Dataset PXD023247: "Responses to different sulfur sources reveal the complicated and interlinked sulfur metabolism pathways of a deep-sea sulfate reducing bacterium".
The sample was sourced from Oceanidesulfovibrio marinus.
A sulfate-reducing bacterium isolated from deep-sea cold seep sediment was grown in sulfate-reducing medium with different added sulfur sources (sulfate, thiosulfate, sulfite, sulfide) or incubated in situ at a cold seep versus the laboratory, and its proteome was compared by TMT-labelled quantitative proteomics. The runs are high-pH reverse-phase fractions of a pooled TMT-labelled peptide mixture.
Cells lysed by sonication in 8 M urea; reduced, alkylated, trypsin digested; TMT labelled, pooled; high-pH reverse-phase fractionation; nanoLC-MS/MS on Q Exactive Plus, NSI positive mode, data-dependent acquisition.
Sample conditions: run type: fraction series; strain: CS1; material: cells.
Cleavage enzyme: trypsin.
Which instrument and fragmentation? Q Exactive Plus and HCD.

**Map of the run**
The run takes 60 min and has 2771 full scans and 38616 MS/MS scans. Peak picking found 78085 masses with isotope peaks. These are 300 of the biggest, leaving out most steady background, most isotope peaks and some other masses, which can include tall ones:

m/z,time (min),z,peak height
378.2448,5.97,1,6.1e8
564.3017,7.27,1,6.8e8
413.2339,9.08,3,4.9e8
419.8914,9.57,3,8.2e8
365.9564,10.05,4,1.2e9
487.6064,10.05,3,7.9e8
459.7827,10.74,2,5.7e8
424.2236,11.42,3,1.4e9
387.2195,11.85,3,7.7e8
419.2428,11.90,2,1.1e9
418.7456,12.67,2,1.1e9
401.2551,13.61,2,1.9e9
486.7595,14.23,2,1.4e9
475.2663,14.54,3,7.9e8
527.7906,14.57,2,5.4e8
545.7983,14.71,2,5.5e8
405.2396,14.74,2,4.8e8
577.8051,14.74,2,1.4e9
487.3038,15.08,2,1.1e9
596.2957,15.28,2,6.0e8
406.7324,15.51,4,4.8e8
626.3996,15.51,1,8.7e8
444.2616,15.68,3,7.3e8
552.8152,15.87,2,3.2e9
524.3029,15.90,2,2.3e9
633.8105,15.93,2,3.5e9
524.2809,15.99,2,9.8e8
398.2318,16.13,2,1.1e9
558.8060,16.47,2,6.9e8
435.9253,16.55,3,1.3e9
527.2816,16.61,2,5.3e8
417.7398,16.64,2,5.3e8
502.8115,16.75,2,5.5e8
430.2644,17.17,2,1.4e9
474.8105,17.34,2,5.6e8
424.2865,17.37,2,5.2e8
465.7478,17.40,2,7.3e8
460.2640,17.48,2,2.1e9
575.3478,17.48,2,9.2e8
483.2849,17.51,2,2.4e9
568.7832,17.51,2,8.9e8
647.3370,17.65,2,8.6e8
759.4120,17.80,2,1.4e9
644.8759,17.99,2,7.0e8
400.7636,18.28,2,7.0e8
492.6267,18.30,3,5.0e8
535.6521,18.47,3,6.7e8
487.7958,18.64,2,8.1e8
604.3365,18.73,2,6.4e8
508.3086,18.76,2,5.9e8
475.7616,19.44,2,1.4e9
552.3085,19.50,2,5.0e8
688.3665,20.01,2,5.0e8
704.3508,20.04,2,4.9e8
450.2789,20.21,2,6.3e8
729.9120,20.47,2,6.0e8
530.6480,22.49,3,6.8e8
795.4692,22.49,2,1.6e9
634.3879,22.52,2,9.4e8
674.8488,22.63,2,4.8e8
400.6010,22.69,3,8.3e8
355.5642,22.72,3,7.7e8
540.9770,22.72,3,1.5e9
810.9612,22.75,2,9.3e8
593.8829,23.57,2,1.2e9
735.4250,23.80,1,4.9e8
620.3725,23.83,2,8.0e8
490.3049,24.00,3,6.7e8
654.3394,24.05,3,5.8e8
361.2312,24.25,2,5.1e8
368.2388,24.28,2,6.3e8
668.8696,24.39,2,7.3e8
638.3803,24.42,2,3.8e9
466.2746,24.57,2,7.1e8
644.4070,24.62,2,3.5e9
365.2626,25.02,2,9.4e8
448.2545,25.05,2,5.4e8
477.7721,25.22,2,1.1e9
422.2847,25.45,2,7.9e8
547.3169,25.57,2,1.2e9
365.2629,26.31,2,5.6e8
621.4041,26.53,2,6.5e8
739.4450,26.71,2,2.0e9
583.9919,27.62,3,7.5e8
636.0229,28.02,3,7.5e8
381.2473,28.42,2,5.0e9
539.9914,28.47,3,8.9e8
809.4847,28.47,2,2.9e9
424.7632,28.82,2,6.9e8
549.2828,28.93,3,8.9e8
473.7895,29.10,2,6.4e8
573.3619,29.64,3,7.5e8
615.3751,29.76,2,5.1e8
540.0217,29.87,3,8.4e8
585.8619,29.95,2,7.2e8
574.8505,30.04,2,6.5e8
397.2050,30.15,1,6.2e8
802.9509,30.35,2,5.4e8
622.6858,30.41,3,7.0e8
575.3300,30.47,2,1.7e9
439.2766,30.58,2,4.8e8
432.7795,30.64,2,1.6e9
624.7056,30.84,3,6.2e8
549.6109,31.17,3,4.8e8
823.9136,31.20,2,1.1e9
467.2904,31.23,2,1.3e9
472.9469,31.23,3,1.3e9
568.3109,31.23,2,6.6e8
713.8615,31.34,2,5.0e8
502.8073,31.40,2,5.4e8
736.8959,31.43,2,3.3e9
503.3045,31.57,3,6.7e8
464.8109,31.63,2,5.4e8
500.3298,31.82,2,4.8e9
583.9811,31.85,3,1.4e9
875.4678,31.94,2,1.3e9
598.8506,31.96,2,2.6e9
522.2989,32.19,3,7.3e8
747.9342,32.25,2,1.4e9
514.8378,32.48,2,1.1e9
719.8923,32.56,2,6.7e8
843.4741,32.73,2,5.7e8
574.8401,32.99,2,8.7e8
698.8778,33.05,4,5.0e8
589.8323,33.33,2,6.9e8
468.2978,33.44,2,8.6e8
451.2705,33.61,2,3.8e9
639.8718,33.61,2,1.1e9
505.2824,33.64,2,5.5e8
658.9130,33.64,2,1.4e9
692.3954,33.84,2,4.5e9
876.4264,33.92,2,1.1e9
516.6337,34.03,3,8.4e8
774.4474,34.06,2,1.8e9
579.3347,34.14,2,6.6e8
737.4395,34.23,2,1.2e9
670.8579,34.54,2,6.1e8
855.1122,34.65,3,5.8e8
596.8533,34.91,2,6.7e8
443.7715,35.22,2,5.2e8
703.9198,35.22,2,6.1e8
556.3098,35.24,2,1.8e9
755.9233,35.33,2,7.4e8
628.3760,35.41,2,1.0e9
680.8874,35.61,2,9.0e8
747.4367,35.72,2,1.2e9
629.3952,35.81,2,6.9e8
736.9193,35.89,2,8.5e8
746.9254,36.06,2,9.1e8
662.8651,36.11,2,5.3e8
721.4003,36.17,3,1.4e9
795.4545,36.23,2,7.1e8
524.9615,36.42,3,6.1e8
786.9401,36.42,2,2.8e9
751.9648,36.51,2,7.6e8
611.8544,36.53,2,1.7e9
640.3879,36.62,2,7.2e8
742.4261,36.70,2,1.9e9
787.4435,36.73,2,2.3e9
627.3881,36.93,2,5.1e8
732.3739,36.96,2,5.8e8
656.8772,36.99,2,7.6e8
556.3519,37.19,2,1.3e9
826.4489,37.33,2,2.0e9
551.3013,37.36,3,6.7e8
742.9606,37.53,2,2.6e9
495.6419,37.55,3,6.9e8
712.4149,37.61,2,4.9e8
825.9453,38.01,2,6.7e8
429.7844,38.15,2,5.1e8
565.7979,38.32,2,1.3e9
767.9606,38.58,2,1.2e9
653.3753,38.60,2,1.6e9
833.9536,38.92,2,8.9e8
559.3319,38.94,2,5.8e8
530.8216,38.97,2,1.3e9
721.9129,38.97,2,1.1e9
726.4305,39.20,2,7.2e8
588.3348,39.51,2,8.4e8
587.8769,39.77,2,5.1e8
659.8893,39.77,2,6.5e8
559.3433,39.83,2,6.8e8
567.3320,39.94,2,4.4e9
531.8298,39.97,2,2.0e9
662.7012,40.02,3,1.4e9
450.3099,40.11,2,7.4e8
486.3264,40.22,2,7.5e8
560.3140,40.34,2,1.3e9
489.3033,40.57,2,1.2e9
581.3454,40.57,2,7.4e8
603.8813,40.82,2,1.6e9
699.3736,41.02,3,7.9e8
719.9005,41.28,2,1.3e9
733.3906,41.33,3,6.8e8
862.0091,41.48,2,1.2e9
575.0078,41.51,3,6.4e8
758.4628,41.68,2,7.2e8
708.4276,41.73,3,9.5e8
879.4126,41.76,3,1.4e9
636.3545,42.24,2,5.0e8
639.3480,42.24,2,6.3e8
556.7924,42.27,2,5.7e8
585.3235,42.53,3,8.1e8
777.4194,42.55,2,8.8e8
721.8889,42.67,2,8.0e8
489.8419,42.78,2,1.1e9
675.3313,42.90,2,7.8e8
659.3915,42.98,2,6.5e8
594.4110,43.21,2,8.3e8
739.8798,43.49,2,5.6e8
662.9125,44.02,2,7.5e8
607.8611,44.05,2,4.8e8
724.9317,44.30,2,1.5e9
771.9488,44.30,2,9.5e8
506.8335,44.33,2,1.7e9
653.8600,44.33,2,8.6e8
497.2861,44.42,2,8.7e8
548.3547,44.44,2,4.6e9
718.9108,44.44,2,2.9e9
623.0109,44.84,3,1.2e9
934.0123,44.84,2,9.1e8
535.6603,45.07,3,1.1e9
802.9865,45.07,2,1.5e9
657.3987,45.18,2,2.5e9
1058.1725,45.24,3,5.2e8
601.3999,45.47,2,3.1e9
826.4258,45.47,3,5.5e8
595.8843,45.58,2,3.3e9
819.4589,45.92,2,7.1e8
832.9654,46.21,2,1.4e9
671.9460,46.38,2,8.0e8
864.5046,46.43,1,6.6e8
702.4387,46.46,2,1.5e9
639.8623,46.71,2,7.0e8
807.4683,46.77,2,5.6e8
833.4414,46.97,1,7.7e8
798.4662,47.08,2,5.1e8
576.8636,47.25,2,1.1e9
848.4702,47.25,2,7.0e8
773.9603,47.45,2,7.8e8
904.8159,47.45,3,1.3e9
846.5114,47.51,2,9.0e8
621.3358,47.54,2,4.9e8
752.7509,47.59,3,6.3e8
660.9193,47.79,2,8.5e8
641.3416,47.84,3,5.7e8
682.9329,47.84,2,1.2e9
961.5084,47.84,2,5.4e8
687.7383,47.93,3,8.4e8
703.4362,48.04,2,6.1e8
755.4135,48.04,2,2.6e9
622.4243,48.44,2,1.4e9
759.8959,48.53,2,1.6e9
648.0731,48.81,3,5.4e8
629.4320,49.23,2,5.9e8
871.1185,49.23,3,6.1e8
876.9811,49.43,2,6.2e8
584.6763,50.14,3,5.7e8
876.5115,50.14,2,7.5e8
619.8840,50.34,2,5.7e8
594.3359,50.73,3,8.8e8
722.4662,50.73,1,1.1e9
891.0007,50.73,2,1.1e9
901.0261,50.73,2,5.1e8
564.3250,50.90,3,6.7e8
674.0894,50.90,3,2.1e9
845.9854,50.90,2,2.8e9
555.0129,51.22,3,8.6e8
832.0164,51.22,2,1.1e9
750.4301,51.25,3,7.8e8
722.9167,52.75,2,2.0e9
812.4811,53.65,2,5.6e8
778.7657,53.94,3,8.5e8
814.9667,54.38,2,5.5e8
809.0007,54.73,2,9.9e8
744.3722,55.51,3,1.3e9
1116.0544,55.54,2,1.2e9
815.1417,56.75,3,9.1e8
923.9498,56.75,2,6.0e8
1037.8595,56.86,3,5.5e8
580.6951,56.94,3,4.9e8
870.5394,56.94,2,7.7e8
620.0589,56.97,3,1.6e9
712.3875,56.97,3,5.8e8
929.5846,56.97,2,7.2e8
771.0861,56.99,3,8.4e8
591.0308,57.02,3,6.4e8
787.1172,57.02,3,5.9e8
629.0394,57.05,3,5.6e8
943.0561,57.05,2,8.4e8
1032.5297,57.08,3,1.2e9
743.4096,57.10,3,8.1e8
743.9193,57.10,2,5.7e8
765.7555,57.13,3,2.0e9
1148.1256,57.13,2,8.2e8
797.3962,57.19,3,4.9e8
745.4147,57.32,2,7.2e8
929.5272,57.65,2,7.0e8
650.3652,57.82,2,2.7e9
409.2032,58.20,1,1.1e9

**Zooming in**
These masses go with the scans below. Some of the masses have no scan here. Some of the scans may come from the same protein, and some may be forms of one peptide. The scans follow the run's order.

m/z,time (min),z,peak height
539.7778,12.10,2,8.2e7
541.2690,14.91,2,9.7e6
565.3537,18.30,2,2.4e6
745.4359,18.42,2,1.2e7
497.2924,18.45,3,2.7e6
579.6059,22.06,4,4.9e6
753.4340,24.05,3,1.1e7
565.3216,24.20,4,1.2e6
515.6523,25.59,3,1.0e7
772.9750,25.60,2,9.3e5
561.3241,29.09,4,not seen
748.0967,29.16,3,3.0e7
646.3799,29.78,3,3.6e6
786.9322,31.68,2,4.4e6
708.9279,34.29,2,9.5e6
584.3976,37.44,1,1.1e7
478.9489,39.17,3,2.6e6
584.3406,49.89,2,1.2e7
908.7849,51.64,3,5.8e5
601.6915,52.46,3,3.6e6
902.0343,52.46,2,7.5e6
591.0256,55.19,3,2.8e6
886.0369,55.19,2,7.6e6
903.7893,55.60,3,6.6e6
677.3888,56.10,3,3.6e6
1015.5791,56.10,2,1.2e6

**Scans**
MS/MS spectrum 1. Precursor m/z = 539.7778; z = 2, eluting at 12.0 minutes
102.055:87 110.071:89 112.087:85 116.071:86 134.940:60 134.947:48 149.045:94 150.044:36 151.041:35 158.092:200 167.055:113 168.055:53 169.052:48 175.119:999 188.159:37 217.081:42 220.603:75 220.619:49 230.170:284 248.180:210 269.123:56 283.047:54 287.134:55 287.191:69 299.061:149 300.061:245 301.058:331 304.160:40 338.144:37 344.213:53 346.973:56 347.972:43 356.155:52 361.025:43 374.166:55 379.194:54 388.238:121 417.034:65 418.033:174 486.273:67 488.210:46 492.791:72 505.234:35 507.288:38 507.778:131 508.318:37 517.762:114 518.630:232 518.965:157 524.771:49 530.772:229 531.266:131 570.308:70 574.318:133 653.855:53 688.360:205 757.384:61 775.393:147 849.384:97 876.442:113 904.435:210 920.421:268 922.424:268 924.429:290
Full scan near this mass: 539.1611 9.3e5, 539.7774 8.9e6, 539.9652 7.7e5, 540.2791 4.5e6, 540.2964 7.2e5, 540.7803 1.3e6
Possible sequences:
  [TMT6plex]-GTWNSER	0.99
Assigned peaks: 175.119 = y1, 230.170 = tag ion, 530.772 = precursor-H2O++, 904.435 = b6, 688.360 = b4, 158.092 = y1-NH3, 775.393 = b5, 574.318 = b3, 531.266 = precursor-NH3++, 388.238 = b2, 876.442 = a6, 102.055 = imm E, 112.087 = imm R-NH3, 287.191 = b1, 757.384 = b5-H2O, 374.166 = y3-NH3, 287.134 = y2-NH3, 488.210 = y4-NH3, 304.160 = y2, 505.234 = y4

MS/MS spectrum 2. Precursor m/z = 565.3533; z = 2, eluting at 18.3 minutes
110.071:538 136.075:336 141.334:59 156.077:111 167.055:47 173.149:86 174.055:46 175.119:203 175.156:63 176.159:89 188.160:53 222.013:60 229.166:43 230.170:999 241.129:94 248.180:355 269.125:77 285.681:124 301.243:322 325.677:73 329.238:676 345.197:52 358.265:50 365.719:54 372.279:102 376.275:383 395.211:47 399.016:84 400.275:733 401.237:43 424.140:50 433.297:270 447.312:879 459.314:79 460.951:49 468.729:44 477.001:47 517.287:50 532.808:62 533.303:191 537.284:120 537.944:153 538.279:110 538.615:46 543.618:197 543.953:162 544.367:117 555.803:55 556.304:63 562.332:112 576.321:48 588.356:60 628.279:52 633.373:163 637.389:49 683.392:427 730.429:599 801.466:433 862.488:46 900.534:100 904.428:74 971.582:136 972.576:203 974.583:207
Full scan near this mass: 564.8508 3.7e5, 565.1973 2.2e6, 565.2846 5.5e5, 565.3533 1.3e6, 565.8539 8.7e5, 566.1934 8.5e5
Possible sequences:
  [TMT6plex]-VAPADAK[TMT6plex]	0.99
Assigned peaks: 230.170 = tag ion, 447.312 = y2, 400.275 = b2, 329.238 = b1, 730.429 = y5, 801.466 = y6, 683.392 = b5, 376.275 = y1, 301.243 = a1, 633.373 = y4, 372.279 = a2, 365.719 = y5++, 358.265 = y1-H2O, 401.237 = y6++

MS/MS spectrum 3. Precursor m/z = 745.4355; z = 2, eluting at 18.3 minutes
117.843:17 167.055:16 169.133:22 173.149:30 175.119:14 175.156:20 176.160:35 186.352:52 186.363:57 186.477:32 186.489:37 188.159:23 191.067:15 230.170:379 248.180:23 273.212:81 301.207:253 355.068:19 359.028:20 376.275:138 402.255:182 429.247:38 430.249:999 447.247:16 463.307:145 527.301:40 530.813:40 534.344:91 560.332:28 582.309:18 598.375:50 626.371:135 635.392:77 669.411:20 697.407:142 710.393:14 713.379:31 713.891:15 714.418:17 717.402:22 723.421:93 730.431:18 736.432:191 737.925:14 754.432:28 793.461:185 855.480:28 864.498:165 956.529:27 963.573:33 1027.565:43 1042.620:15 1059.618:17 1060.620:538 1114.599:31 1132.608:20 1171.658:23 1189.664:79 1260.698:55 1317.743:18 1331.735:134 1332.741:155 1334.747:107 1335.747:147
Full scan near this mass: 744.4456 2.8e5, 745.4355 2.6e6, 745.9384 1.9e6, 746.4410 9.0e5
Possible sequences:
  [TMT6plex]-AEPVAGTTASK[TMT6plex]	0.99
Assigned peaks: 430.249 = b2, 1060.620 = y9, 230.170 = tag ion, 301.207 = b1, 793.461 = y6, 402.255 = a2, 864.498 = y7, 463.307 = y2, 697.407 = b5, 376.275 = y1, 626.371 = b4, 534.344 = y3, 273.212 = a1, 1189.664 = y10, 635.392 = y4, 598.375 = a4, 1027.565 = b9, 527.301 = b3, 530.813 = y9++, 963.573 = y8, 1114.599 = b10, 754.432 = b6, 855.480 = b7, 956.529 = b8, 1171.658 = y10-H2O, 669.411 = a5

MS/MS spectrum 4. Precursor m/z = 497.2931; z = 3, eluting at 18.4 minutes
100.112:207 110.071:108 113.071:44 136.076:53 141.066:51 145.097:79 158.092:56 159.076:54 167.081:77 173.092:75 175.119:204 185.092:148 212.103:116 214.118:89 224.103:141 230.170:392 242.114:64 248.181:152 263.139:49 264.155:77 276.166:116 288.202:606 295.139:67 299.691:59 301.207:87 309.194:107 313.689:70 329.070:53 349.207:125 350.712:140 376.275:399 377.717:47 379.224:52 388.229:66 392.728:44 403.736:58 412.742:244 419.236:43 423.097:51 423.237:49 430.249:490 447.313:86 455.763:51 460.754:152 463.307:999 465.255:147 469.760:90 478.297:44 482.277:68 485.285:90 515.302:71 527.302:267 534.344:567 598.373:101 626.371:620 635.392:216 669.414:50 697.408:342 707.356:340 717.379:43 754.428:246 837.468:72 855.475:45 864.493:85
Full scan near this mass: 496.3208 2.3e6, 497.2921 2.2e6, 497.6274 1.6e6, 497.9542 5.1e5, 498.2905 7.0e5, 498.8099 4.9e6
The same neutral mass as scan 3, at another charge and at about the same time. Shared peaks include scan 3's b5, b6, b7, y1, y2, y3, y4 and y7.
Possible sequences:
  [TMT6plex]-AEPVAGTTASK[TMT6plex]	0.99
Assigned peaks: 463.307 = y2, 626.371 = b4, 534.344 = y3, 430.249 = b2, 376.275 = y1, 230.170 = tag ion, 697.408 = b5, 527.302 = b3, 754.428 = b6, 635.392 = y4, 309.194 = y4-H2O++, 598.373 = a4, 301.207 = b1, 864.493 = y7, 145.097 = int(TA-CO), 173.092 = int(TA), 837.468 = b7-H2O, 388.229 = y6-H2O++, 159.076 = int(GT), 141.066 = int(GT-H2O), 669.414 = a5, 855.475 = b7

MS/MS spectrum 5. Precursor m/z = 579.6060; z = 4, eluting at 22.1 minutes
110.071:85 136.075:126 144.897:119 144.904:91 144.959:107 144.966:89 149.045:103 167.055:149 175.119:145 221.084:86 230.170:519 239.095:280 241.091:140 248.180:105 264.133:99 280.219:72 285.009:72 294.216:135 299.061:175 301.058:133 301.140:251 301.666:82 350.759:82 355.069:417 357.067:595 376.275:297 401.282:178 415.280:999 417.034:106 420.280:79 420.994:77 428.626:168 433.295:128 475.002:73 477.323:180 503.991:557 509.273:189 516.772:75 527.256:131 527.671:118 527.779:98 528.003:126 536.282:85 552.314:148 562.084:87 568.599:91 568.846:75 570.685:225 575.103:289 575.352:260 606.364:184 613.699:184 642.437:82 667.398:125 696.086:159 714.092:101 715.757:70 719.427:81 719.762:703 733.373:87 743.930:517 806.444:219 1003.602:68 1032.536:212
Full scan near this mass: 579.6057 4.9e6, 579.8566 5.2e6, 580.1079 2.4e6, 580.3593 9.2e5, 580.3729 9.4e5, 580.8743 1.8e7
Possible sequences:
  [TMT6plex]-K[TMT6plex]LEPK[TMT6plex]PEAEETK[TMT6plex]	0.99
Assigned peaks: 415.280 = b3++, 503.991 = b7+++, 230.170 = tag ion, 743.930 = y9++, 376.275 = y1, 575.103 = precursor-H2O++++, 575.352 = precursor-NH3++++, 570.685 = b9+++, 806.444 = y5, 1032.536 = y7, 613.699 = b10+++, 606.364 = y3, 477.323 = y2, 428.626 = b5+++, 294.216 = b1++, 528.003 = b8+++ 13C, 527.671 = b8+++, 642.437 = b5++, 350.759 = b2++, 516.772 = y7++

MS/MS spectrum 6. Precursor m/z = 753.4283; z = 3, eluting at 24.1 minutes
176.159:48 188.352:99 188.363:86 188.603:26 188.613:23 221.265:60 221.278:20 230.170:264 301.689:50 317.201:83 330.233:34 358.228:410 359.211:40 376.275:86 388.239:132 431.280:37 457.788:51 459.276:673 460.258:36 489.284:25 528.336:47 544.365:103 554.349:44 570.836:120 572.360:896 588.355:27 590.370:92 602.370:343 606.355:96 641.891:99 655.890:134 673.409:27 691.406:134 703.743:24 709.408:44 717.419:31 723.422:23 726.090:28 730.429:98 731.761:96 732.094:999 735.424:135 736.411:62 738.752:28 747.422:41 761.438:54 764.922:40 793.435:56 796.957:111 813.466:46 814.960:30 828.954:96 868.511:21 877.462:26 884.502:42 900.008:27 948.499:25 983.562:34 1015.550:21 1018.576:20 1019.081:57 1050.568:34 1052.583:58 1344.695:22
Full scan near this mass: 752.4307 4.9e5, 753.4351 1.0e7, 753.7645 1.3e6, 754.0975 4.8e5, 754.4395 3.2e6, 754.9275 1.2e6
Possible sequences:
  [TMT6plex]-ETPK[TMT6plex]PEAVAM[Oxidation]GAPEK[TMT6plex]	0.99
Assigned peaks: 732.094 = precursor-CH4SO+++, 602.370 = y3, 230.170 = tag ion, 655.890 = b8++, 691.406 = b9++, 570.836 = b6++, 730.429 = y5, 606.355 = b7++, 828.954 = b12++, 376.275 = y1, 793.435 = b11++, 457.788 = b4++, 301.689 = y3++, 813.466 = y6-CH4SO, 884.502 = y7-CH4SO, 747.422 = precursor-H2O+++, 764.922 = b10++, 359.211 = b1, 460.258 = b2, 673.409 = y4, 900.008 = y13++, 877.462 = y6, 948.499 = y7, 1344.695 = y11

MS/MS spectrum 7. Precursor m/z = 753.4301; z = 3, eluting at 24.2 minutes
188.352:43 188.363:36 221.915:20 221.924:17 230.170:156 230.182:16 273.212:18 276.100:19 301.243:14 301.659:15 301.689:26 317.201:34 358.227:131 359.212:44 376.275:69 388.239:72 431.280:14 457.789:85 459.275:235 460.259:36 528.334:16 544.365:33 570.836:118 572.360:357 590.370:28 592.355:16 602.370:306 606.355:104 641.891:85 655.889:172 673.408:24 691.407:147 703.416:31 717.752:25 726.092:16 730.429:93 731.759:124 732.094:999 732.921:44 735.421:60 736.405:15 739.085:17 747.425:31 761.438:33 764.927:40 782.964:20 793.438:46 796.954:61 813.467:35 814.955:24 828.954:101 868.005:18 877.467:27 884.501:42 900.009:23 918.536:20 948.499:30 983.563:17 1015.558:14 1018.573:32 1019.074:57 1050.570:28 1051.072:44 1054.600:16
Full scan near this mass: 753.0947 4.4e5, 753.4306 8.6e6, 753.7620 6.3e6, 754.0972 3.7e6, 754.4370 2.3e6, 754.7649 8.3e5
The same precursor as scan 6 and at about the same time. The peaks in common include scan 6's y1, y3, y3++, y4, y5, y6, y7 and y13++.
Possible sequences:
  [TMT6plex]-ETPK[TMT6plex]PEAVAM[Oxidation]GAPEK[TMT6plex]	0.99
Assigned peaks: 732.094 = precursor-CH4SO+++, 602.370 = y3, 655.889 = b8++, 230.170 = tag ion, 691.407 = b9++, 570.836 = b6++, 606.355 = b7++, 828.954 = b12++, 730.429 = y5, 457.789 = b4++, 376.275 = y1, 793.438 = b11++, 359.212 = b1, 884.501 = y7-CH4SO, 764.927 = b10++, 460.259 = b2, 813.467 = y6-CH4SO, 747.425 = precursor-H2O+++, 948.499 = y7, 877.467 = y6, 301.689 = y3++, 673.408 = y4, 900.009 = y13++, 276.100 = int(AM[Oxidation]G), 868.005 = y13-CH4SO++

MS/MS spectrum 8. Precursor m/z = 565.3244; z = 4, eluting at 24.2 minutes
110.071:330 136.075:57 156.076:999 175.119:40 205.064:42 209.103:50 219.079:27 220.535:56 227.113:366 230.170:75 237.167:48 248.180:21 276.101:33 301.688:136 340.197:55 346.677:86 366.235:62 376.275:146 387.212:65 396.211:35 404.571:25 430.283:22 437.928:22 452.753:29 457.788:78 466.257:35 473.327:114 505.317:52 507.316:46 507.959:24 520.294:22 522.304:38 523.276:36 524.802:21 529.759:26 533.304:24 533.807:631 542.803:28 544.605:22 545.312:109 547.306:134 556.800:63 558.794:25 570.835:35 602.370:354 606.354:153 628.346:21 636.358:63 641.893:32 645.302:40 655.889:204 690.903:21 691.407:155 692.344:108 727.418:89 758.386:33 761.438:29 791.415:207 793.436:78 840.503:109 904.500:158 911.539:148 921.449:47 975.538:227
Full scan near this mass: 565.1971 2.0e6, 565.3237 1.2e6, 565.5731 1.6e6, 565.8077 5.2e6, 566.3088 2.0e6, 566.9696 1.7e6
The same neutral mass as scan 7, in a different charge state and at about the same time. The peaks in common include that scan's b6++, b7++, b8++, b9++, b11++, y1, y3 and y3++.
Possible sequences:
  [TMT6plex]-ETPK[TMT6plex]PEAVAM[Oxidation]GAPEK[TMT6plex]	0.99
Assigned peaks: 602.370 = y3, 655.889 = b8++, 691.407 = b9++, 606.354 = b7++, 376.275 = y1, 301.688 = y3++, 457.788 = b4++, 793.436 = b11++, 230.170 = tag ion, 505.317 = y2, 570.835 = b6++, 276.101 = int(AM[Oxidation]G)
Looks chimeric with: [TMT6plex]-EGNDLYHEMK[TMT6plex] [z=3] - 507.316 = y2, 636.358 = y3, 645.302 = b4, 758.386 = b5, 921.449 = b6

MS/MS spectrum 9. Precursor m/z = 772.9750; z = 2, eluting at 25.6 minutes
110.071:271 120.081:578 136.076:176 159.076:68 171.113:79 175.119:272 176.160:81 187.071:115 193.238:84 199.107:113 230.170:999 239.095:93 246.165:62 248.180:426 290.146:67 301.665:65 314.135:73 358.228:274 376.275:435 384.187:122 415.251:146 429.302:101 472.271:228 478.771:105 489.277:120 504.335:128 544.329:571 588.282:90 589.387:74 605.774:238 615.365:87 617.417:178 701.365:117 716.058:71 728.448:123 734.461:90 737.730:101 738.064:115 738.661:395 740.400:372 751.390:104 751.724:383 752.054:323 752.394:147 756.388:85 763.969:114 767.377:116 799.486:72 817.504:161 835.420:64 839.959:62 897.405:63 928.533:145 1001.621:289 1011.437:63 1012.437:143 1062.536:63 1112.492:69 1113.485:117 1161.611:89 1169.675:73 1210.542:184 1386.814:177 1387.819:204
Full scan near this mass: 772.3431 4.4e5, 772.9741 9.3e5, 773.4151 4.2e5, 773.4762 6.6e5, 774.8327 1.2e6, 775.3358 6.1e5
Possible sequences:
  K[TMT6plex]ADAIAELQK[TMT6plex]	0.80
  [TMT6plex]-KADAIAELQK[TMT6plex]	0.15
Assigned peaks (top candidate): 230.170 = tag ion, 544.329 = b3, 376.275 = y1, 1001.621 = y7, 617.417 = y3, 817.504 = y5, 928.533 = b7, 504.335 = y2, 728.448 = b5, 763.969 = precursor-H2O++, 429.302 = b2, 615.365 = b4, 1169.675 = b9, 799.486 = b6

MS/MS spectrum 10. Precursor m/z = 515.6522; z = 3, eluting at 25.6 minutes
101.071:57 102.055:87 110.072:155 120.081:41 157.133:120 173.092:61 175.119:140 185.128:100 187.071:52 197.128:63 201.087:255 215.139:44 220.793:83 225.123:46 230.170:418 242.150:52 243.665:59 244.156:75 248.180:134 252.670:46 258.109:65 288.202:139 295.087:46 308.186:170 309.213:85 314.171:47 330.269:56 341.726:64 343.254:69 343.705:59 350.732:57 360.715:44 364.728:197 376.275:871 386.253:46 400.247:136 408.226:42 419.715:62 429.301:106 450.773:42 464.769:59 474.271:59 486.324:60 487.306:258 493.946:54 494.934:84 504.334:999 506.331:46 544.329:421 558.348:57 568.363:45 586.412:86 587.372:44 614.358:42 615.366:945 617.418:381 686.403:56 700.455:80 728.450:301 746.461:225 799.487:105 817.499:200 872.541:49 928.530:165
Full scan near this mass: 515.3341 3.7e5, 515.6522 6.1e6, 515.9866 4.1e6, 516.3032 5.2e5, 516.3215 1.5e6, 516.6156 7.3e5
Possible sequences:
  K[TMT6plex]ADAIAELQK[TMT6plex]	0.75
  [TMT6plex]-KADAIAELQK[TMT6plex]	0.20
Assigned peaks (top candidate): 504.334 = y2, 615.366 = b4, 376.275 = y1, 544.329 = b3, 230.170 = tag ion, 617.418 = y3, 728.450 = b5, 487.306 = y2-NH3, 201.087 = int(AE), 746.461 = y4, 817.499 = y5, 364.728 = b5++, 308.186 = b4++, 928.530 = b7, 400.247 = b6++, 157.133 = int(AI-CO), 429.301 = b2, 799.487 = b6, 185.128 = int(AI), 102.055 = imm E, 309.213 = y3++, 700.455 = a5, 244.156 = y2-NH3++, 258.109 = int(ADA), 173.092 = int(AE-CO), 486.324 = y2-H2O, 464.769 = b7++, 101.071 = imm Q, 330.269 = a1, 187.071 = int(AD), 242.150 = int(LQ), 314.171 = int(IAE), 252.670 = y2++, 587.372 = a4

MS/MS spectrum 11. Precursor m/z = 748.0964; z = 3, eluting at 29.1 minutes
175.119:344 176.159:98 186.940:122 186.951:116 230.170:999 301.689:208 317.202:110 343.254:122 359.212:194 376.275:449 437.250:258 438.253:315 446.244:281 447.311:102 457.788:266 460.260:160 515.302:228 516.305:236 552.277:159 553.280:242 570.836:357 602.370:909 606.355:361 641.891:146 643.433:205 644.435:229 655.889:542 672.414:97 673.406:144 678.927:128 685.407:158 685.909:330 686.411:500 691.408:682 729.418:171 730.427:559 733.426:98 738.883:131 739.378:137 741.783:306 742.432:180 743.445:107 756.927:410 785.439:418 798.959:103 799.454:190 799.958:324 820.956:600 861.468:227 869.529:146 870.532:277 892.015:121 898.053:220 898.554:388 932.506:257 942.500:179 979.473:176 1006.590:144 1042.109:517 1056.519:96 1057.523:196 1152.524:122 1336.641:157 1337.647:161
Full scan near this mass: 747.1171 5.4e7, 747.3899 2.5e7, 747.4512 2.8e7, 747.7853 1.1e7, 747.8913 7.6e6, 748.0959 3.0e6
Against scan 6, this peptide measures about 16.00 Da lighter. The peaks in common include scan 6's b7++, b8++, b9++, y1, y3, y3++, y4 and y5. Moved by the same mass, divided by the ion's charge: that scan's b10++ to 756.927, b11++ to 785.439, b12++ to 820.956, y6 to 861.468, y7 to 932.506.
Possible sequences:
  [TMT6plex]-ETPK[TMT6plex]PEAVAMGAPEK[TMT6plex]	0.99
Assigned peaks: 230.170 = tag ion, 602.370 = y3, 691.408 = b9++, 820.956 = b12++, 730.427 = y5, 655.889 = b8++, 376.275 = y1, 785.439 = b11++, 756.927 = b10++, 606.355 = b7++, 570.836 = b6++, 457.788 = b4++, 932.506 = y7, 861.468 = y6, 301.689 = y3++, 359.212 = b1, 460.260 = b2, 673.406 = y4, 892.015 = y13++

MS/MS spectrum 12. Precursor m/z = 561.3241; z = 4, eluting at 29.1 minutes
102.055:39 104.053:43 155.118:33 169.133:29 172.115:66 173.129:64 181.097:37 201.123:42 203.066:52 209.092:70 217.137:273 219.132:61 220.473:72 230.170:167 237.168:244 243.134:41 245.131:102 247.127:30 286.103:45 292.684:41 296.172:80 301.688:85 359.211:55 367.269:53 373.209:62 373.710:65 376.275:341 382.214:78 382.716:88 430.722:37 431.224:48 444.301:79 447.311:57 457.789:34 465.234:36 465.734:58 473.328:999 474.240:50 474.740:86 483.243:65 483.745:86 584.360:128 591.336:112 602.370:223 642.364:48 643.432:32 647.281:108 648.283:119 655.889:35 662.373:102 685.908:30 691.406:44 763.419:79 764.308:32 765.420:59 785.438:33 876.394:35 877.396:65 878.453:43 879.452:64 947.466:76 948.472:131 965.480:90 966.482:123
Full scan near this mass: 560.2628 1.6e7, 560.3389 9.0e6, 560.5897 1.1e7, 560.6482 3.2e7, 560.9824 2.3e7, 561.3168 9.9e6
The same neutral mass as scan 11, at another charge and at about the same time. The peaks in common include that scan's b1, b4++, b8++, b9++, b11++, y1, y3 and y3++.
Possible sequences:
  [TMT6plex]-ETPK[TMT6plex]PEAVAMGAPEK[TMT6plex]	0.80
  [TMT6plex]-ETPK[TMT6plex]PEAVAMGAEPK[TMT6plex]	0.15
Assigned peaks (top candidate): 376.275 = y1, 602.370 = y3, 230.170 = tag ion, 584.360 = y3-H2O, 301.688 = y3++, 359.211 = b1, 691.406 = b9++, 104.053 = imm M, 292.684 = y3-H2O++, 102.055 = imm E, 655.889 = b8++, 457.789 = b4++, 785.438 = b11++

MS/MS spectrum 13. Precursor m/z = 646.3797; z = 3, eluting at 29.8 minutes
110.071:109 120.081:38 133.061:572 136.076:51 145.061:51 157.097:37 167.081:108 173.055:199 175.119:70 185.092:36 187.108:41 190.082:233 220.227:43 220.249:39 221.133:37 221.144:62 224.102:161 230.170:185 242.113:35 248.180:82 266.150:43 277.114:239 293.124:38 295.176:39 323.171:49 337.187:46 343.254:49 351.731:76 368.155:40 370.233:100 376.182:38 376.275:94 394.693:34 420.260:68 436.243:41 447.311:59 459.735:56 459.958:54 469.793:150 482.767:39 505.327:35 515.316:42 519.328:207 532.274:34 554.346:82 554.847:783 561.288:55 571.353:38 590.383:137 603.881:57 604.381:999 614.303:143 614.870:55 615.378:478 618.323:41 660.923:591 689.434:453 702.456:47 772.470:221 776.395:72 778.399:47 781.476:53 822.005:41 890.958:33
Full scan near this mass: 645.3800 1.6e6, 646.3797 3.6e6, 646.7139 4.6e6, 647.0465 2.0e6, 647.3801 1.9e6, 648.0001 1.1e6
Possible sequences:
  [TMT6plex]-K[TMT6plex]DHVVAVIGPSVSGN	0.99
Assigned peaks: 604.381 = b7++, 554.847 = b6++, 660.923 = b8++, 133.061 = y1, 689.434 = b9++, 277.114 = y3, 190.082 = y2, 772.470 = b11-H2O++, 519.328 = b5++, 173.055 = y2-NH3, 230.170 = tag ion, 224.102 = int(GPS-H2O), 469.793 = b4++, 110.071 = imm H, 167.081 = int(PS-H2O), 351.731 = b2++, 420.260 = b3++, 781.476 = b11++, 145.061 = int(SG), 702.456 = b2, 187.108 = int(SV), 822.005 = b12-H2O++, 376.182 = y4, 157.097 = int(PS-CO), 185.092 = int(PS), 242.113 = int(GPS)

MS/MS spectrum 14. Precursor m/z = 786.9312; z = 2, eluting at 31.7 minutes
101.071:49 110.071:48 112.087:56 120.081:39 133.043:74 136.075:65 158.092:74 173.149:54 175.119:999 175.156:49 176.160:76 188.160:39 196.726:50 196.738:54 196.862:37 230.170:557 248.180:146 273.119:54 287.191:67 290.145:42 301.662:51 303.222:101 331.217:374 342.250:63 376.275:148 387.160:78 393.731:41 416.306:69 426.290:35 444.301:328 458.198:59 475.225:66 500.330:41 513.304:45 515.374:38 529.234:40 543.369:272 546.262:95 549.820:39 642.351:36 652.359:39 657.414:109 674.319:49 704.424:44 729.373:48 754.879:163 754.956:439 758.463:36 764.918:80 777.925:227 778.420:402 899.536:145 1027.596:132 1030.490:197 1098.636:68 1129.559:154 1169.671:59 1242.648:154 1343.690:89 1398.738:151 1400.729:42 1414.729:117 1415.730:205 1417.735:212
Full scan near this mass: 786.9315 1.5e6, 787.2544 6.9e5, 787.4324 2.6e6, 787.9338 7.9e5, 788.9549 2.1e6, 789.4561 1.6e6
Possible sequences:
  [TMT6plex]-TLVNELQAANDR	0.99
Assigned peaks: 175.119 = y1, 230.170 = tag ion, 778.420 = precursor-NH3++, 331.217 = b1, 444.301 = b2, 543.369 = b3, 777.925 = precursor-H2O++, 1030.490 = y9, 1129.559 = y10, 1242.648 = y11, 1398.738 = b11, 899.536 = b6, 1027.596 = b7, 657.414 = b4, 303.222 = a1, 546.262 = y5, 387.160 = y3-NH3, 158.092 = y1-NH3, 416.306 = a2, 1098.636 = b8, 475.225 = y4, 458.198 = y4-NH3, 1169.671 = b9, 112.087 = imm R-NH3, 273.119 = y2-NH3, 674.319 = y6, 101.071 = imm Q, 290.145 = y2, 529.234 = y5-NH3, 515.374 = a3, 426.290 = b2-H2O

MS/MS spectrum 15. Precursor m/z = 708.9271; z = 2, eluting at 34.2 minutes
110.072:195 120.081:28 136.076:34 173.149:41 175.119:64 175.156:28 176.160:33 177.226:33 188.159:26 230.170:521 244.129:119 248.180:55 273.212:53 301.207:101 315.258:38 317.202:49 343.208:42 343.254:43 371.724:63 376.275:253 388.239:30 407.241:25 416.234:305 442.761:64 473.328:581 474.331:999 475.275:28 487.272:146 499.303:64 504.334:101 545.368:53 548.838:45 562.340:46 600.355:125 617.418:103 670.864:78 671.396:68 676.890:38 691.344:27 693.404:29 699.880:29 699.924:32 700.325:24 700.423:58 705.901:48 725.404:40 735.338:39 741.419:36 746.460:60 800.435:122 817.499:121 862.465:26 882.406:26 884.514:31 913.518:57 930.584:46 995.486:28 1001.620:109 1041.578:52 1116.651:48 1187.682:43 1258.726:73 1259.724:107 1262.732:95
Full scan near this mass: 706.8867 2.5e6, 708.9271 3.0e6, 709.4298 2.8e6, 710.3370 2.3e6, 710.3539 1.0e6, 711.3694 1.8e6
Possible sequences:
  [TMT6plex]-ADAIAELQK[TMT6plex]	0.99
Assigned peaks: 230.170 = tag ion, 416.234 = b2, 376.275 = y1, 487.272 = b3, 600.355 = b4, 800.435 = b6, 817.499 = y5, 1001.620 = y7, 617.418 = y3, 301.207 = b1, 504.334 = y2, 671.396 = b5, 746.460 = y4, 913.518 = b7, 273.212 = a1, 1041.578 = b8, 1116.651 = y8, 930.584 = y6, 699.924 = precursor-H2O++, 388.239 = a2
Looks chimeric with: [TMT6plex]-MMQDFIHEHYGEK[TMT6plex] [z=3] - 562.340 = y3, 725.404 = y4, 735.338 = b4, 862.465 = y5, 882.406 = b5, 995.486 = b6

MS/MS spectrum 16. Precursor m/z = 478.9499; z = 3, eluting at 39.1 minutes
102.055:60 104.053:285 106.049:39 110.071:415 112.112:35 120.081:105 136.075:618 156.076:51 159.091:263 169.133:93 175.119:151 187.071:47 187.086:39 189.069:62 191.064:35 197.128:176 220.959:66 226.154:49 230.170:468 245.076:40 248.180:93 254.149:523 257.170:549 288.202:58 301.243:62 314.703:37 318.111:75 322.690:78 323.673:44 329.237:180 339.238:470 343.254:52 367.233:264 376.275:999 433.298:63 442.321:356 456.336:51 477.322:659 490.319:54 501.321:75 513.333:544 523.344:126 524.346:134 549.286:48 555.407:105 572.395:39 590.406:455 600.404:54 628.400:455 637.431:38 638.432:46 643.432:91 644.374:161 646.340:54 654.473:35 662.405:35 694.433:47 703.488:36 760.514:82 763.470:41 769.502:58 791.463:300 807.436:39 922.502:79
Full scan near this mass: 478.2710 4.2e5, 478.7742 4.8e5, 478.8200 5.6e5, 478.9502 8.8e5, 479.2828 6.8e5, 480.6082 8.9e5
Possible sequences:
  [TMT6plex]-VIWYMHK[TMT6plex]	0.99
Assigned peaks: 376.275 = y1, 136.075 = imm Y, 257.170 = y2++, 513.333 = y2, 230.170 = tag ion, 628.400 = b3, 110.071 = imm H, 442.321 = b2, 791.463 = b4, 104.053 = imm M, 159.091 = imm W, 329.237 = b1, 644.374 = y3, 922.502 = b5, 322.690 = y3++, 301.243 = a1, 600.404 = a3, 763.470 = a4, 807.436 = y4

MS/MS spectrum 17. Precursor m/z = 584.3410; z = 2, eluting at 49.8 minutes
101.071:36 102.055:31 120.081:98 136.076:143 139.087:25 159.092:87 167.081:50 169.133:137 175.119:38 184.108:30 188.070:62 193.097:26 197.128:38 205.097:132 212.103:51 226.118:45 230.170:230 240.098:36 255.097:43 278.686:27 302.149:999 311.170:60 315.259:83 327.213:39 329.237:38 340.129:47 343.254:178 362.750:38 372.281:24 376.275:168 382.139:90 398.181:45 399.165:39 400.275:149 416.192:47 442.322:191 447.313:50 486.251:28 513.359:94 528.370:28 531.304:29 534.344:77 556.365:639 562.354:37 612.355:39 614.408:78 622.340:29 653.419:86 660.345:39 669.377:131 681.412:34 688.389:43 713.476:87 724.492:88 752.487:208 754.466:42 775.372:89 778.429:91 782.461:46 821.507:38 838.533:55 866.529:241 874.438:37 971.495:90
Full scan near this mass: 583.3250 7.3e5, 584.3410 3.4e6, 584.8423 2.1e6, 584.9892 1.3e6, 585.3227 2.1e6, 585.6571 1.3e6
Possible sequences:
  [TMT6plex]-IVNPVNPW	0.99
Assigned peaks: 302.149 = y2, 556.365 = b3, 866.529 = b6, 230.170 = tag ion, 752.487 = b5, 442.322 = b2, 343.254 = b1, 169.133 = int(PV-CO), 205.097 = y1, 724.492 = a5, 159.092 = imm W, 653.419 = b4, 315.259 = a1, 311.170 = int(VNP), 838.533 = a6, 212.103 = int(NP), 416.192 = y3, 398.181 = y3-H2O, 399.165 = y3-NH3, 197.128 = int(PV), 184.108 = int(NP-CO), 528.370 = a3

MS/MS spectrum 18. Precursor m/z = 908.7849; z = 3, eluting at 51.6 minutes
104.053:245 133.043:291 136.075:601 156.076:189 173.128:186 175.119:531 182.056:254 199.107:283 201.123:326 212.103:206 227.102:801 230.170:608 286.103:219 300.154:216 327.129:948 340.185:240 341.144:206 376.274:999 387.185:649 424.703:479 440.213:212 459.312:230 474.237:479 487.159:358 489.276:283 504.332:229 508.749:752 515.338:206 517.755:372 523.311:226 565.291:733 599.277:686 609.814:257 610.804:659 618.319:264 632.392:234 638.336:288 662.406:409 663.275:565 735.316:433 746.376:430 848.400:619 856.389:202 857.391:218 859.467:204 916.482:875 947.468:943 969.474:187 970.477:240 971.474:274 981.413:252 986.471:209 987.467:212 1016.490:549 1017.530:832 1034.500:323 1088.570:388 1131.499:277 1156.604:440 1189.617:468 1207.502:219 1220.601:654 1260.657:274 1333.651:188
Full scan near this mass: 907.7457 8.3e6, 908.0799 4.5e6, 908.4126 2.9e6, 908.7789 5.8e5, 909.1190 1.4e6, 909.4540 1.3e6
Possible sequences:
  [TMT6plex]-M[Oxidation]DNELVSIADMATATGLQENTVR	0.99
Assigned peaks: 947.468 = b6, 916.482 = y8, 1017.530 = y9, 387.185 = int(SIAD), 848.400 = b5, 230.170 = tag ion, 1016.490 = b7-H2O, 175.119 = y1, 1189.617 = y11, 735.316 = b4, 746.376 = y6, 1088.570 = y10, 1034.500 = b7, 489.276 = y4, 1260.657 = y12, 618.319 = y5, 104.053 = imm M, 300.154 = int(IAD), 859.467 = y7, 1333.651 = b10

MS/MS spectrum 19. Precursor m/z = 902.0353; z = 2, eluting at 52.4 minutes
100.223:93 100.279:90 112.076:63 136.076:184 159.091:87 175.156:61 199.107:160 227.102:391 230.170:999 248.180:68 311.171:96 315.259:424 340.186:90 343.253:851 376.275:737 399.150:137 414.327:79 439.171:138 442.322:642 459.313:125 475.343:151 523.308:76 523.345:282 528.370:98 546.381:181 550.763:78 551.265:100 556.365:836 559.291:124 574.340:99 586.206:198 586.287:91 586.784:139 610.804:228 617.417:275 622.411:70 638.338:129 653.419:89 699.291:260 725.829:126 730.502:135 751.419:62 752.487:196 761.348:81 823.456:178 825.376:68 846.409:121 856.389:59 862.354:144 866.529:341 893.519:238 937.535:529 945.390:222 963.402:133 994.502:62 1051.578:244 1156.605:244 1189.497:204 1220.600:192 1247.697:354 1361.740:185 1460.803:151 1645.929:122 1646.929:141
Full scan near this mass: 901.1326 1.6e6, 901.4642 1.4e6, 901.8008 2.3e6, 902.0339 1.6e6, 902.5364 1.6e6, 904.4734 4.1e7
Compared with scan 17, the neutral mass is about 635.39 Da heavier. The peaks in common include that scan's b1, b2, b3, b4, b5 and b6. Moved by the same mass: that scan's y2 to 937.535 (y5 here), y3 to 1051.578 (y6 here).
Possible sequences:
  [TMT6plex]-IVNPVNPW[Dioxidation]VFK[TMT6plex]	0.90
Assigned peaks: 230.170 = tag ion, 343.253 = b1, 556.365 = b3, 376.275 = y1, 442.322 = b2, 937.535 = y5, 315.259 = a1, 1247.697 = y8, 866.529 = b6, 523.345 = y2, 1051.578 = y6, 893.519 = precursor-NH3++, 752.487 = b5, 1361.740 = y9, 823.456 = y4-NH3, 1460.803 = y10, 528.370 = a3, 311.171 = int(VNP), 653.419 = b4, 159.091 = imm W, 414.327 = a2, 622.411 = y3

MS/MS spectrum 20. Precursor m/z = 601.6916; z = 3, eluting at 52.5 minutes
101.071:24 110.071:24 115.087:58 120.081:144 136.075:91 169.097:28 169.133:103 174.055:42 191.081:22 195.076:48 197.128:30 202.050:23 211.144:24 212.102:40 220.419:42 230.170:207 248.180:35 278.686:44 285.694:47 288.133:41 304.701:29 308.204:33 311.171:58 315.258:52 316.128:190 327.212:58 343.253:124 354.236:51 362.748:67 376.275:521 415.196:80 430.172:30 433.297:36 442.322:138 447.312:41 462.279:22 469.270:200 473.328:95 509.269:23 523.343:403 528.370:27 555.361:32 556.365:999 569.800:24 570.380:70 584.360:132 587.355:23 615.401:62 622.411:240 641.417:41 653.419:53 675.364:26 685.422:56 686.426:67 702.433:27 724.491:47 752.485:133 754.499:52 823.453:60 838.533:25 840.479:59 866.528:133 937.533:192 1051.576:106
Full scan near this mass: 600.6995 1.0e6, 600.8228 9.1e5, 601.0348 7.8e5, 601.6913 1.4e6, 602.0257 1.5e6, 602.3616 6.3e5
Same neutral mass as scan 19, in a different charge state and at about the same time. Shared peaks include that scan's b4, b5, b6, y1, y2, y3, y5 and y6.
Possible sequences:
  [TMT6plex]-IVNPVNPW[Dioxidation]VFK[TMT6plex]	0.90
Assigned peaks: 556.365 = b3, 376.275 = y1, 523.343 = y2, 622.411 = y3, 230.170 = tag ion, 469.270 = y5++, 937.533 = y5, 316.128 = int(PW[Dioxidation]), 120.081 = imm F, 442.322 = b2, 752.485 = b5, 866.528 = b6, 343.253 = b1, 1051.576 = y6, 169.133 = int(PV-CO), 415.196 = int(PW[Dioxidation]V), 823.453 = y4-NH3, 840.479 = y4, 311.171 = int(VNP), 653.419 = b4, 315.258 = a1, 724.491 = a5, 288.133 = int(PW[Dioxidation]-CO), 212.102 = int(NP), 197.128 = int(PV), 430.172 = int(NPW[Dioxidation]), 528.370 = a3, 838.533 = a6

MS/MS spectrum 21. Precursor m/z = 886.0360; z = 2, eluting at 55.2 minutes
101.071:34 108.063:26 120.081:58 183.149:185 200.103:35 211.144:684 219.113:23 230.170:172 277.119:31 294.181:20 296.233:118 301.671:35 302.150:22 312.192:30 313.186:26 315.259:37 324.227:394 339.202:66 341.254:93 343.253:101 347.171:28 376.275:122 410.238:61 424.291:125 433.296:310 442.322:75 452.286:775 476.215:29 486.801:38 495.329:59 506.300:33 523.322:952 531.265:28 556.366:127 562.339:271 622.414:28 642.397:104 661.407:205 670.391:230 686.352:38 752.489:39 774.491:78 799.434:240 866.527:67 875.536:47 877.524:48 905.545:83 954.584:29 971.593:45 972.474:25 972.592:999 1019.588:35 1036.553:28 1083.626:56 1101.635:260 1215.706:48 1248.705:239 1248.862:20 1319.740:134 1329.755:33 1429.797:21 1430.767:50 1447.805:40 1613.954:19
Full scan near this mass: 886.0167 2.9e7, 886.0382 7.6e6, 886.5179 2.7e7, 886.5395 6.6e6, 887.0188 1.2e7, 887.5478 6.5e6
Compared with scan 20, the neutral mass is about 32.00 Da lighter. Shared peaks include that scan's b1, b2, b3, b5, b6, y1 and y3. Shifted by that mass: that scan's y5 to 905.545, y6 to 1019.588.
Possible sequences:
  [TMT6plex]-IVNPVNPWVFK[TMT6plex]	0.90
Assigned peaks: 1101.635 = y7-NH3, 230.170 = tag ion, 556.366 = b3, 376.275 = y1, 343.253 = b1, 905.545 = y5, 442.322 = b2, 866.527 = b6, 120.081 = imm F, 877.524 = precursor-NH3++, 1215.706 = y8, 752.489 = b5, 315.259 = a1, 1019.588 = y6, 1329.755 = y9, 622.414 = y3

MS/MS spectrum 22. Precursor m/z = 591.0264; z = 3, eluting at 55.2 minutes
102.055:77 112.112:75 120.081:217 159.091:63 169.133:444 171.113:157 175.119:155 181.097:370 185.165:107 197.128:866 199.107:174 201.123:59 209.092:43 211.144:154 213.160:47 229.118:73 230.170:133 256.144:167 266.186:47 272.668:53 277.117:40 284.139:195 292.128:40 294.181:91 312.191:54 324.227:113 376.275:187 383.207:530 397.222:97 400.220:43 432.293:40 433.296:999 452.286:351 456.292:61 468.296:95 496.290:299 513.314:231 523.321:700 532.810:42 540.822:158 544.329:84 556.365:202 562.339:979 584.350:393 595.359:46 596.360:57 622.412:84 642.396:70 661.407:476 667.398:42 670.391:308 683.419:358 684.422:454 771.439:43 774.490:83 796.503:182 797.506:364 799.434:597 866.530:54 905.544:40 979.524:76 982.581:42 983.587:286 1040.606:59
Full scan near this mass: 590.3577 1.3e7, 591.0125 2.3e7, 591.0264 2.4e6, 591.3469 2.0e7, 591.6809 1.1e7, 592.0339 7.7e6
Same neutral mass as scan 21, in a different charge state and at about the same time. The peaks in common include that scan's b3, b6, y1, y3 and y5.
Possible sequences:
  [TMT6plex]-IVNPVNPWVFK[TMT6plex]	0.90
Assigned peaks: 120.081 = imm F, 556.365 = b3, 376.275 = y1, 230.170 = tag ion, 622.412 = y3, 159.091 = imm W, 866.530 = b6, 905.544 = y5

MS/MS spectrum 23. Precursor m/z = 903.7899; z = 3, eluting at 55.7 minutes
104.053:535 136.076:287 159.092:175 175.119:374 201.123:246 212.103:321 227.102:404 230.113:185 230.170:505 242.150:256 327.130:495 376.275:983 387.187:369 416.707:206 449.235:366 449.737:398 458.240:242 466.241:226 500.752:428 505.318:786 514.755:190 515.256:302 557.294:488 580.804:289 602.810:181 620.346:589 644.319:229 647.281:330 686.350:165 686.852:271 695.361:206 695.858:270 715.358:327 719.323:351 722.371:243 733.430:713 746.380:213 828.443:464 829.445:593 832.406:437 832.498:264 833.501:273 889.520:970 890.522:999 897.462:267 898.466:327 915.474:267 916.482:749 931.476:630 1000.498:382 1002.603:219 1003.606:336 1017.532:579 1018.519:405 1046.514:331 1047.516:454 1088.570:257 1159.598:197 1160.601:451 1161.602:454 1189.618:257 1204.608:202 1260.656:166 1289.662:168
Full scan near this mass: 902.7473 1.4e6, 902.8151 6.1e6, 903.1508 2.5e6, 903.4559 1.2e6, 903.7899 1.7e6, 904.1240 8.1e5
Possible sequences:
  [TMT6plex]-MDNELVSIADMATATGLQENTVR selected as M+1	0.99
Assigned peaks: 916.482 = y8, 931.476 = b6, 1017.532 = y9, 104.053 = imm M, 230.170 = tag ion, 832.406 = b5, 500.752 = y9-NH3++, 449.737 = y8-H2O++, 1000.498 = b7-H2O, 175.119 = y1, 387.187 = int(SIAD), 719.323 = b4, 898.466 = y8-H2O, 212.103 = int(ATG-H2O), 1189.618 = y11, 1088.570 = y10, 746.380 = y6, 230.113 = int(ATG), 1260.656 = y12

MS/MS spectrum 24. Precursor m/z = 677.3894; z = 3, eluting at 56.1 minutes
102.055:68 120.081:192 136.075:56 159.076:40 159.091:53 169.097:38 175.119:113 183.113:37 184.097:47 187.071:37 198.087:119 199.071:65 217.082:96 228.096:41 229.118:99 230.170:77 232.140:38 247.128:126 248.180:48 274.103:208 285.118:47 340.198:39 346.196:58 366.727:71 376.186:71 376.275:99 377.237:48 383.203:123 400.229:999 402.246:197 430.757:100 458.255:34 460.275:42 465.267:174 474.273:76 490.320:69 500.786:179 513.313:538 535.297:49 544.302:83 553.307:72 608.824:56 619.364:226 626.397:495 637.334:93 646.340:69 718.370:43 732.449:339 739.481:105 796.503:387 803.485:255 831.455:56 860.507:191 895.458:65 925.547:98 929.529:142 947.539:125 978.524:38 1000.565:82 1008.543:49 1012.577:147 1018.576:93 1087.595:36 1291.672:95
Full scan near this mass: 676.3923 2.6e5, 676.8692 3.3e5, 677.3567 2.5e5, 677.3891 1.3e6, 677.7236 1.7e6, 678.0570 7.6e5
Possible sequences:
  [TMT6plex]-FIELAGSASEGLLLPAGR	0.99
Assigned peaks: 400.229 = y4, 513.313 = y5, 626.397 = y6, 796.503 = y8, 732.449 = b4, 803.485 = b5, 619.364 = b3, 274.103 = int(SEG), 120.081 = imm F, 860.507 = b6, 1012.577 = y10, 929.529 = b7-H2O, 947.539 = b7, 383.203 = y4-NH3, 175.119 = y1, 739.481 = y7, 925.547 = y9, 217.082 = int(SE), 1291.672 = b11, 1018.576 = b8, 1000.565 = b8-H2O, 230.170 = tag ion, 490.320 = b2, 102.055 = imm E, 199.071 = int(SE-H2O), 377.237 = b1, 159.076 = int(SA), 232.140 = y2, 169.097 = int(PA), 187.071 = int(EG), 1087.595 = b9-H2O

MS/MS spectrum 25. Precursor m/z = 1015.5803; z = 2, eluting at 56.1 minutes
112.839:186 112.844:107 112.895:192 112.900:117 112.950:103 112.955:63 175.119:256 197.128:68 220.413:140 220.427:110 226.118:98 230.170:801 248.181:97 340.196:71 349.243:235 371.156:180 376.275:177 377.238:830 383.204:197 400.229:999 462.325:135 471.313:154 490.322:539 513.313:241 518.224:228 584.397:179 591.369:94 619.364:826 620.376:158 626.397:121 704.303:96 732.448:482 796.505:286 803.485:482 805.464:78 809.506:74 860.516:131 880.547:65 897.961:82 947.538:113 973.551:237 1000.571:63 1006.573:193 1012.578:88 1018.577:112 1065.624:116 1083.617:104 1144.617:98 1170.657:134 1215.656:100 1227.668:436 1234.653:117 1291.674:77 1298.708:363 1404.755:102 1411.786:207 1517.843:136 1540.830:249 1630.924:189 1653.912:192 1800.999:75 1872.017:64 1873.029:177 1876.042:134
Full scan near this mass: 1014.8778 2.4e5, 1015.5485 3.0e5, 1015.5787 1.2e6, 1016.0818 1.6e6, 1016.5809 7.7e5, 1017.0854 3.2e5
Same neutral mass as scan 24, in a different charge state and at about the same time. Shared peaks include that scan's b8, b11, y1, y4, y5, y6, y8 and y10.
Possible sequences:
  [TMT6plex]-FIELAGSASEGLLLPAGR	0.99
Assigned peaks: 400.229 = y4, 377.238 = b1, 619.364 = b3, 230.170 = tag ion, 490.322 = b2, 732.448 = b4, 803.485 = b5, 1227.668 = y13, 1298.708 = y14, 796.505 = y8, 175.119 = y1, 1540.830 = y16, 513.313 = y5, 349.243 = a1, 1411.786 = y15, 383.204 = y4-NH3, 1006.573 = precursor-H2O++, 1653.912 = y17, 1630.924 = b14, 1517.843 = b13, 462.325 = a2, 1170.657 = y12, 626.397 = y6, 1234.653 = b10, 947.538 = b7, 1018.577 = b8, 1083.617 = y11, 1404.755 = b12, 226.118 = int(PAG), 591.369 = a3, 1012.578 = y10, 1291.674 = b11, 1000.571 = b8-H2O

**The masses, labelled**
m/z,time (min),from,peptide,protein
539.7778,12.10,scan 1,[TMT6plex]-GTWNSER,MerR family transcriptional regulator (A0ABX6NA40)
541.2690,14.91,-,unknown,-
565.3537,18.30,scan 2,[TMT6plex]-VAPADAK[TMT6plex],MerR family transcriptional regulator (A0ABX6NA40)
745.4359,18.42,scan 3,[TMT6plex]-AEPVAGTTASK[TMT6plex],MerR family transcriptional regulator (A0ABX6NA40)
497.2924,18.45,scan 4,[TMT6plex]-AEPVAGTTASK[TMT6plex],MerR family transcriptional regulator (A0ABX6NA40)
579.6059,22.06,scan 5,[TMT6plex]-K[TMT6plex]LEPK[TMT6plex]PEAEETK[TMT6plex],MerR family transcriptional regulator (A0ABX6NA40)
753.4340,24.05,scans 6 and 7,[TMT6plex]-ETPK[TMT6plex]PEAVAM[Oxidation]GAPEK[TMT6plex],MerR family transcriptional regulator (A0ABX6NA40)
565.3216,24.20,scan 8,[TMT6plex]-ETPK[TMT6plex]PEAVAM[Oxidation]GAPEK[TMT6plex],MerR family transcriptional regulator (A0ABX6NA40)
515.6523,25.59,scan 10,K[TMT6plex]ADAIAELQK[TMT6plex] (site uncertain),MerR family transcriptional regulator (A0ABX6NA40)
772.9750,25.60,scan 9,K[TMT6plex]ADAIAELQK[TMT6plex] (site uncertain),MerR family transcriptional regulator (A0ABX6NA40)
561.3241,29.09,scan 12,[TMT6plex]-ETPK[TMT6plex]PEAVAMGAPEK[TMT6plex] (uncertain),"MerR family transcriptional regulator (A0ABX6NA40), if the peptide is right"
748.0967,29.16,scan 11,[TMT6plex]-ETPK[TMT6plex]PEAVAMGAPEK[TMT6plex],MerR family transcriptional regulator (A0ABX6NA40)
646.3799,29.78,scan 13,[TMT6plex]-K[TMT6plex]DHVVAVIGPSVSGN,ABC transporter substrate-binding protein (A0ABX6NHM9)
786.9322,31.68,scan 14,[TMT6plex]-TLVNELQAANDR,MerR family transcriptional regulator (A0ABX6NA40)
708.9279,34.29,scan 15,[TMT6plex]-ADAIAELQK[TMT6plex],MerR family transcriptional regulator (A0ABX6NA40)
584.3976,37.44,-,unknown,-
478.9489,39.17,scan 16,[TMT6plex]-VIWYMHK[TMT6plex],MerR family transcriptional regulator (A0ABX6NA40)
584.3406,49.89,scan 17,[TMT6plex]-IVNPVNPW,ABC transporter substrate-binding protein (A0ABX6NHM9)
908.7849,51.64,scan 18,[TMT6plex]-M[Oxidation]DNELVSIADMATATGLQENTVR,MerR family transcriptional regulator (A0ABX6NA40)
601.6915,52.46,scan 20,[TMT6plex]-IVNPVNPW[Dioxidation]VFK[TMT6plex],ABC transporter substrate-binding protein (A0ABX6NHM9)
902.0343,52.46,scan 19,[TMT6plex]-IVNPVNPW[Dioxidation]VFK[TMT6plex],ABC transporter substrate-binding protein (A0ABX6NHM9)
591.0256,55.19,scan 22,[TMT6plex]-IVNPVNPWVFK[TMT6plex],ABC transporter substrate-binding protein (A0ABX6NHM9)
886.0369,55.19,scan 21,[TMT6plex]-IVNPVNPWVFK[TMT6plex],ABC transporter substrate-binding protein (A0ABX6NHM9)
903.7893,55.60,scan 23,[TMT6plex]-MDNELVSIADMATATGLQENTVR selected as M+1,MerR family transcriptional regulator (A0ABX6NA40)
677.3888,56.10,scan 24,[TMT6plex]-FIELAGSASEGLLLPAGR,ABC transporter substrate-binding protein (A0ABX6NHM9)
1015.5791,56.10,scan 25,[TMT6plex]-FIELAGSASEGLLLPAGR,ABC transporter substrate-binding protein (A0ABX6NHM9)

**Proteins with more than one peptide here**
- Scans 1, 2, 3, 4, 5, 6, 7, 8, 9, 10, 11, 14, 15, 16, 18 and 23: 10 peptides of MerR family transcriptional regulator (E8L03_00330, A0ABX6NA40). These scans cover residues 1-23, 109-120, 265-274, 349-359, 420-431, 775-789, 809-815, 1154-1160 and 1184-1190 of its 1225 residues. Scan 12 may belong here too.
- Scans 13, 17, 19, 20, 21, 22, 24 and 25: 4 peptides of ABC transporter substrate-binding protein (E8L03_09815, A0ABX6NHM9). These scans cover residues 90-104, 128-138 and 254-271 of its 378 residues.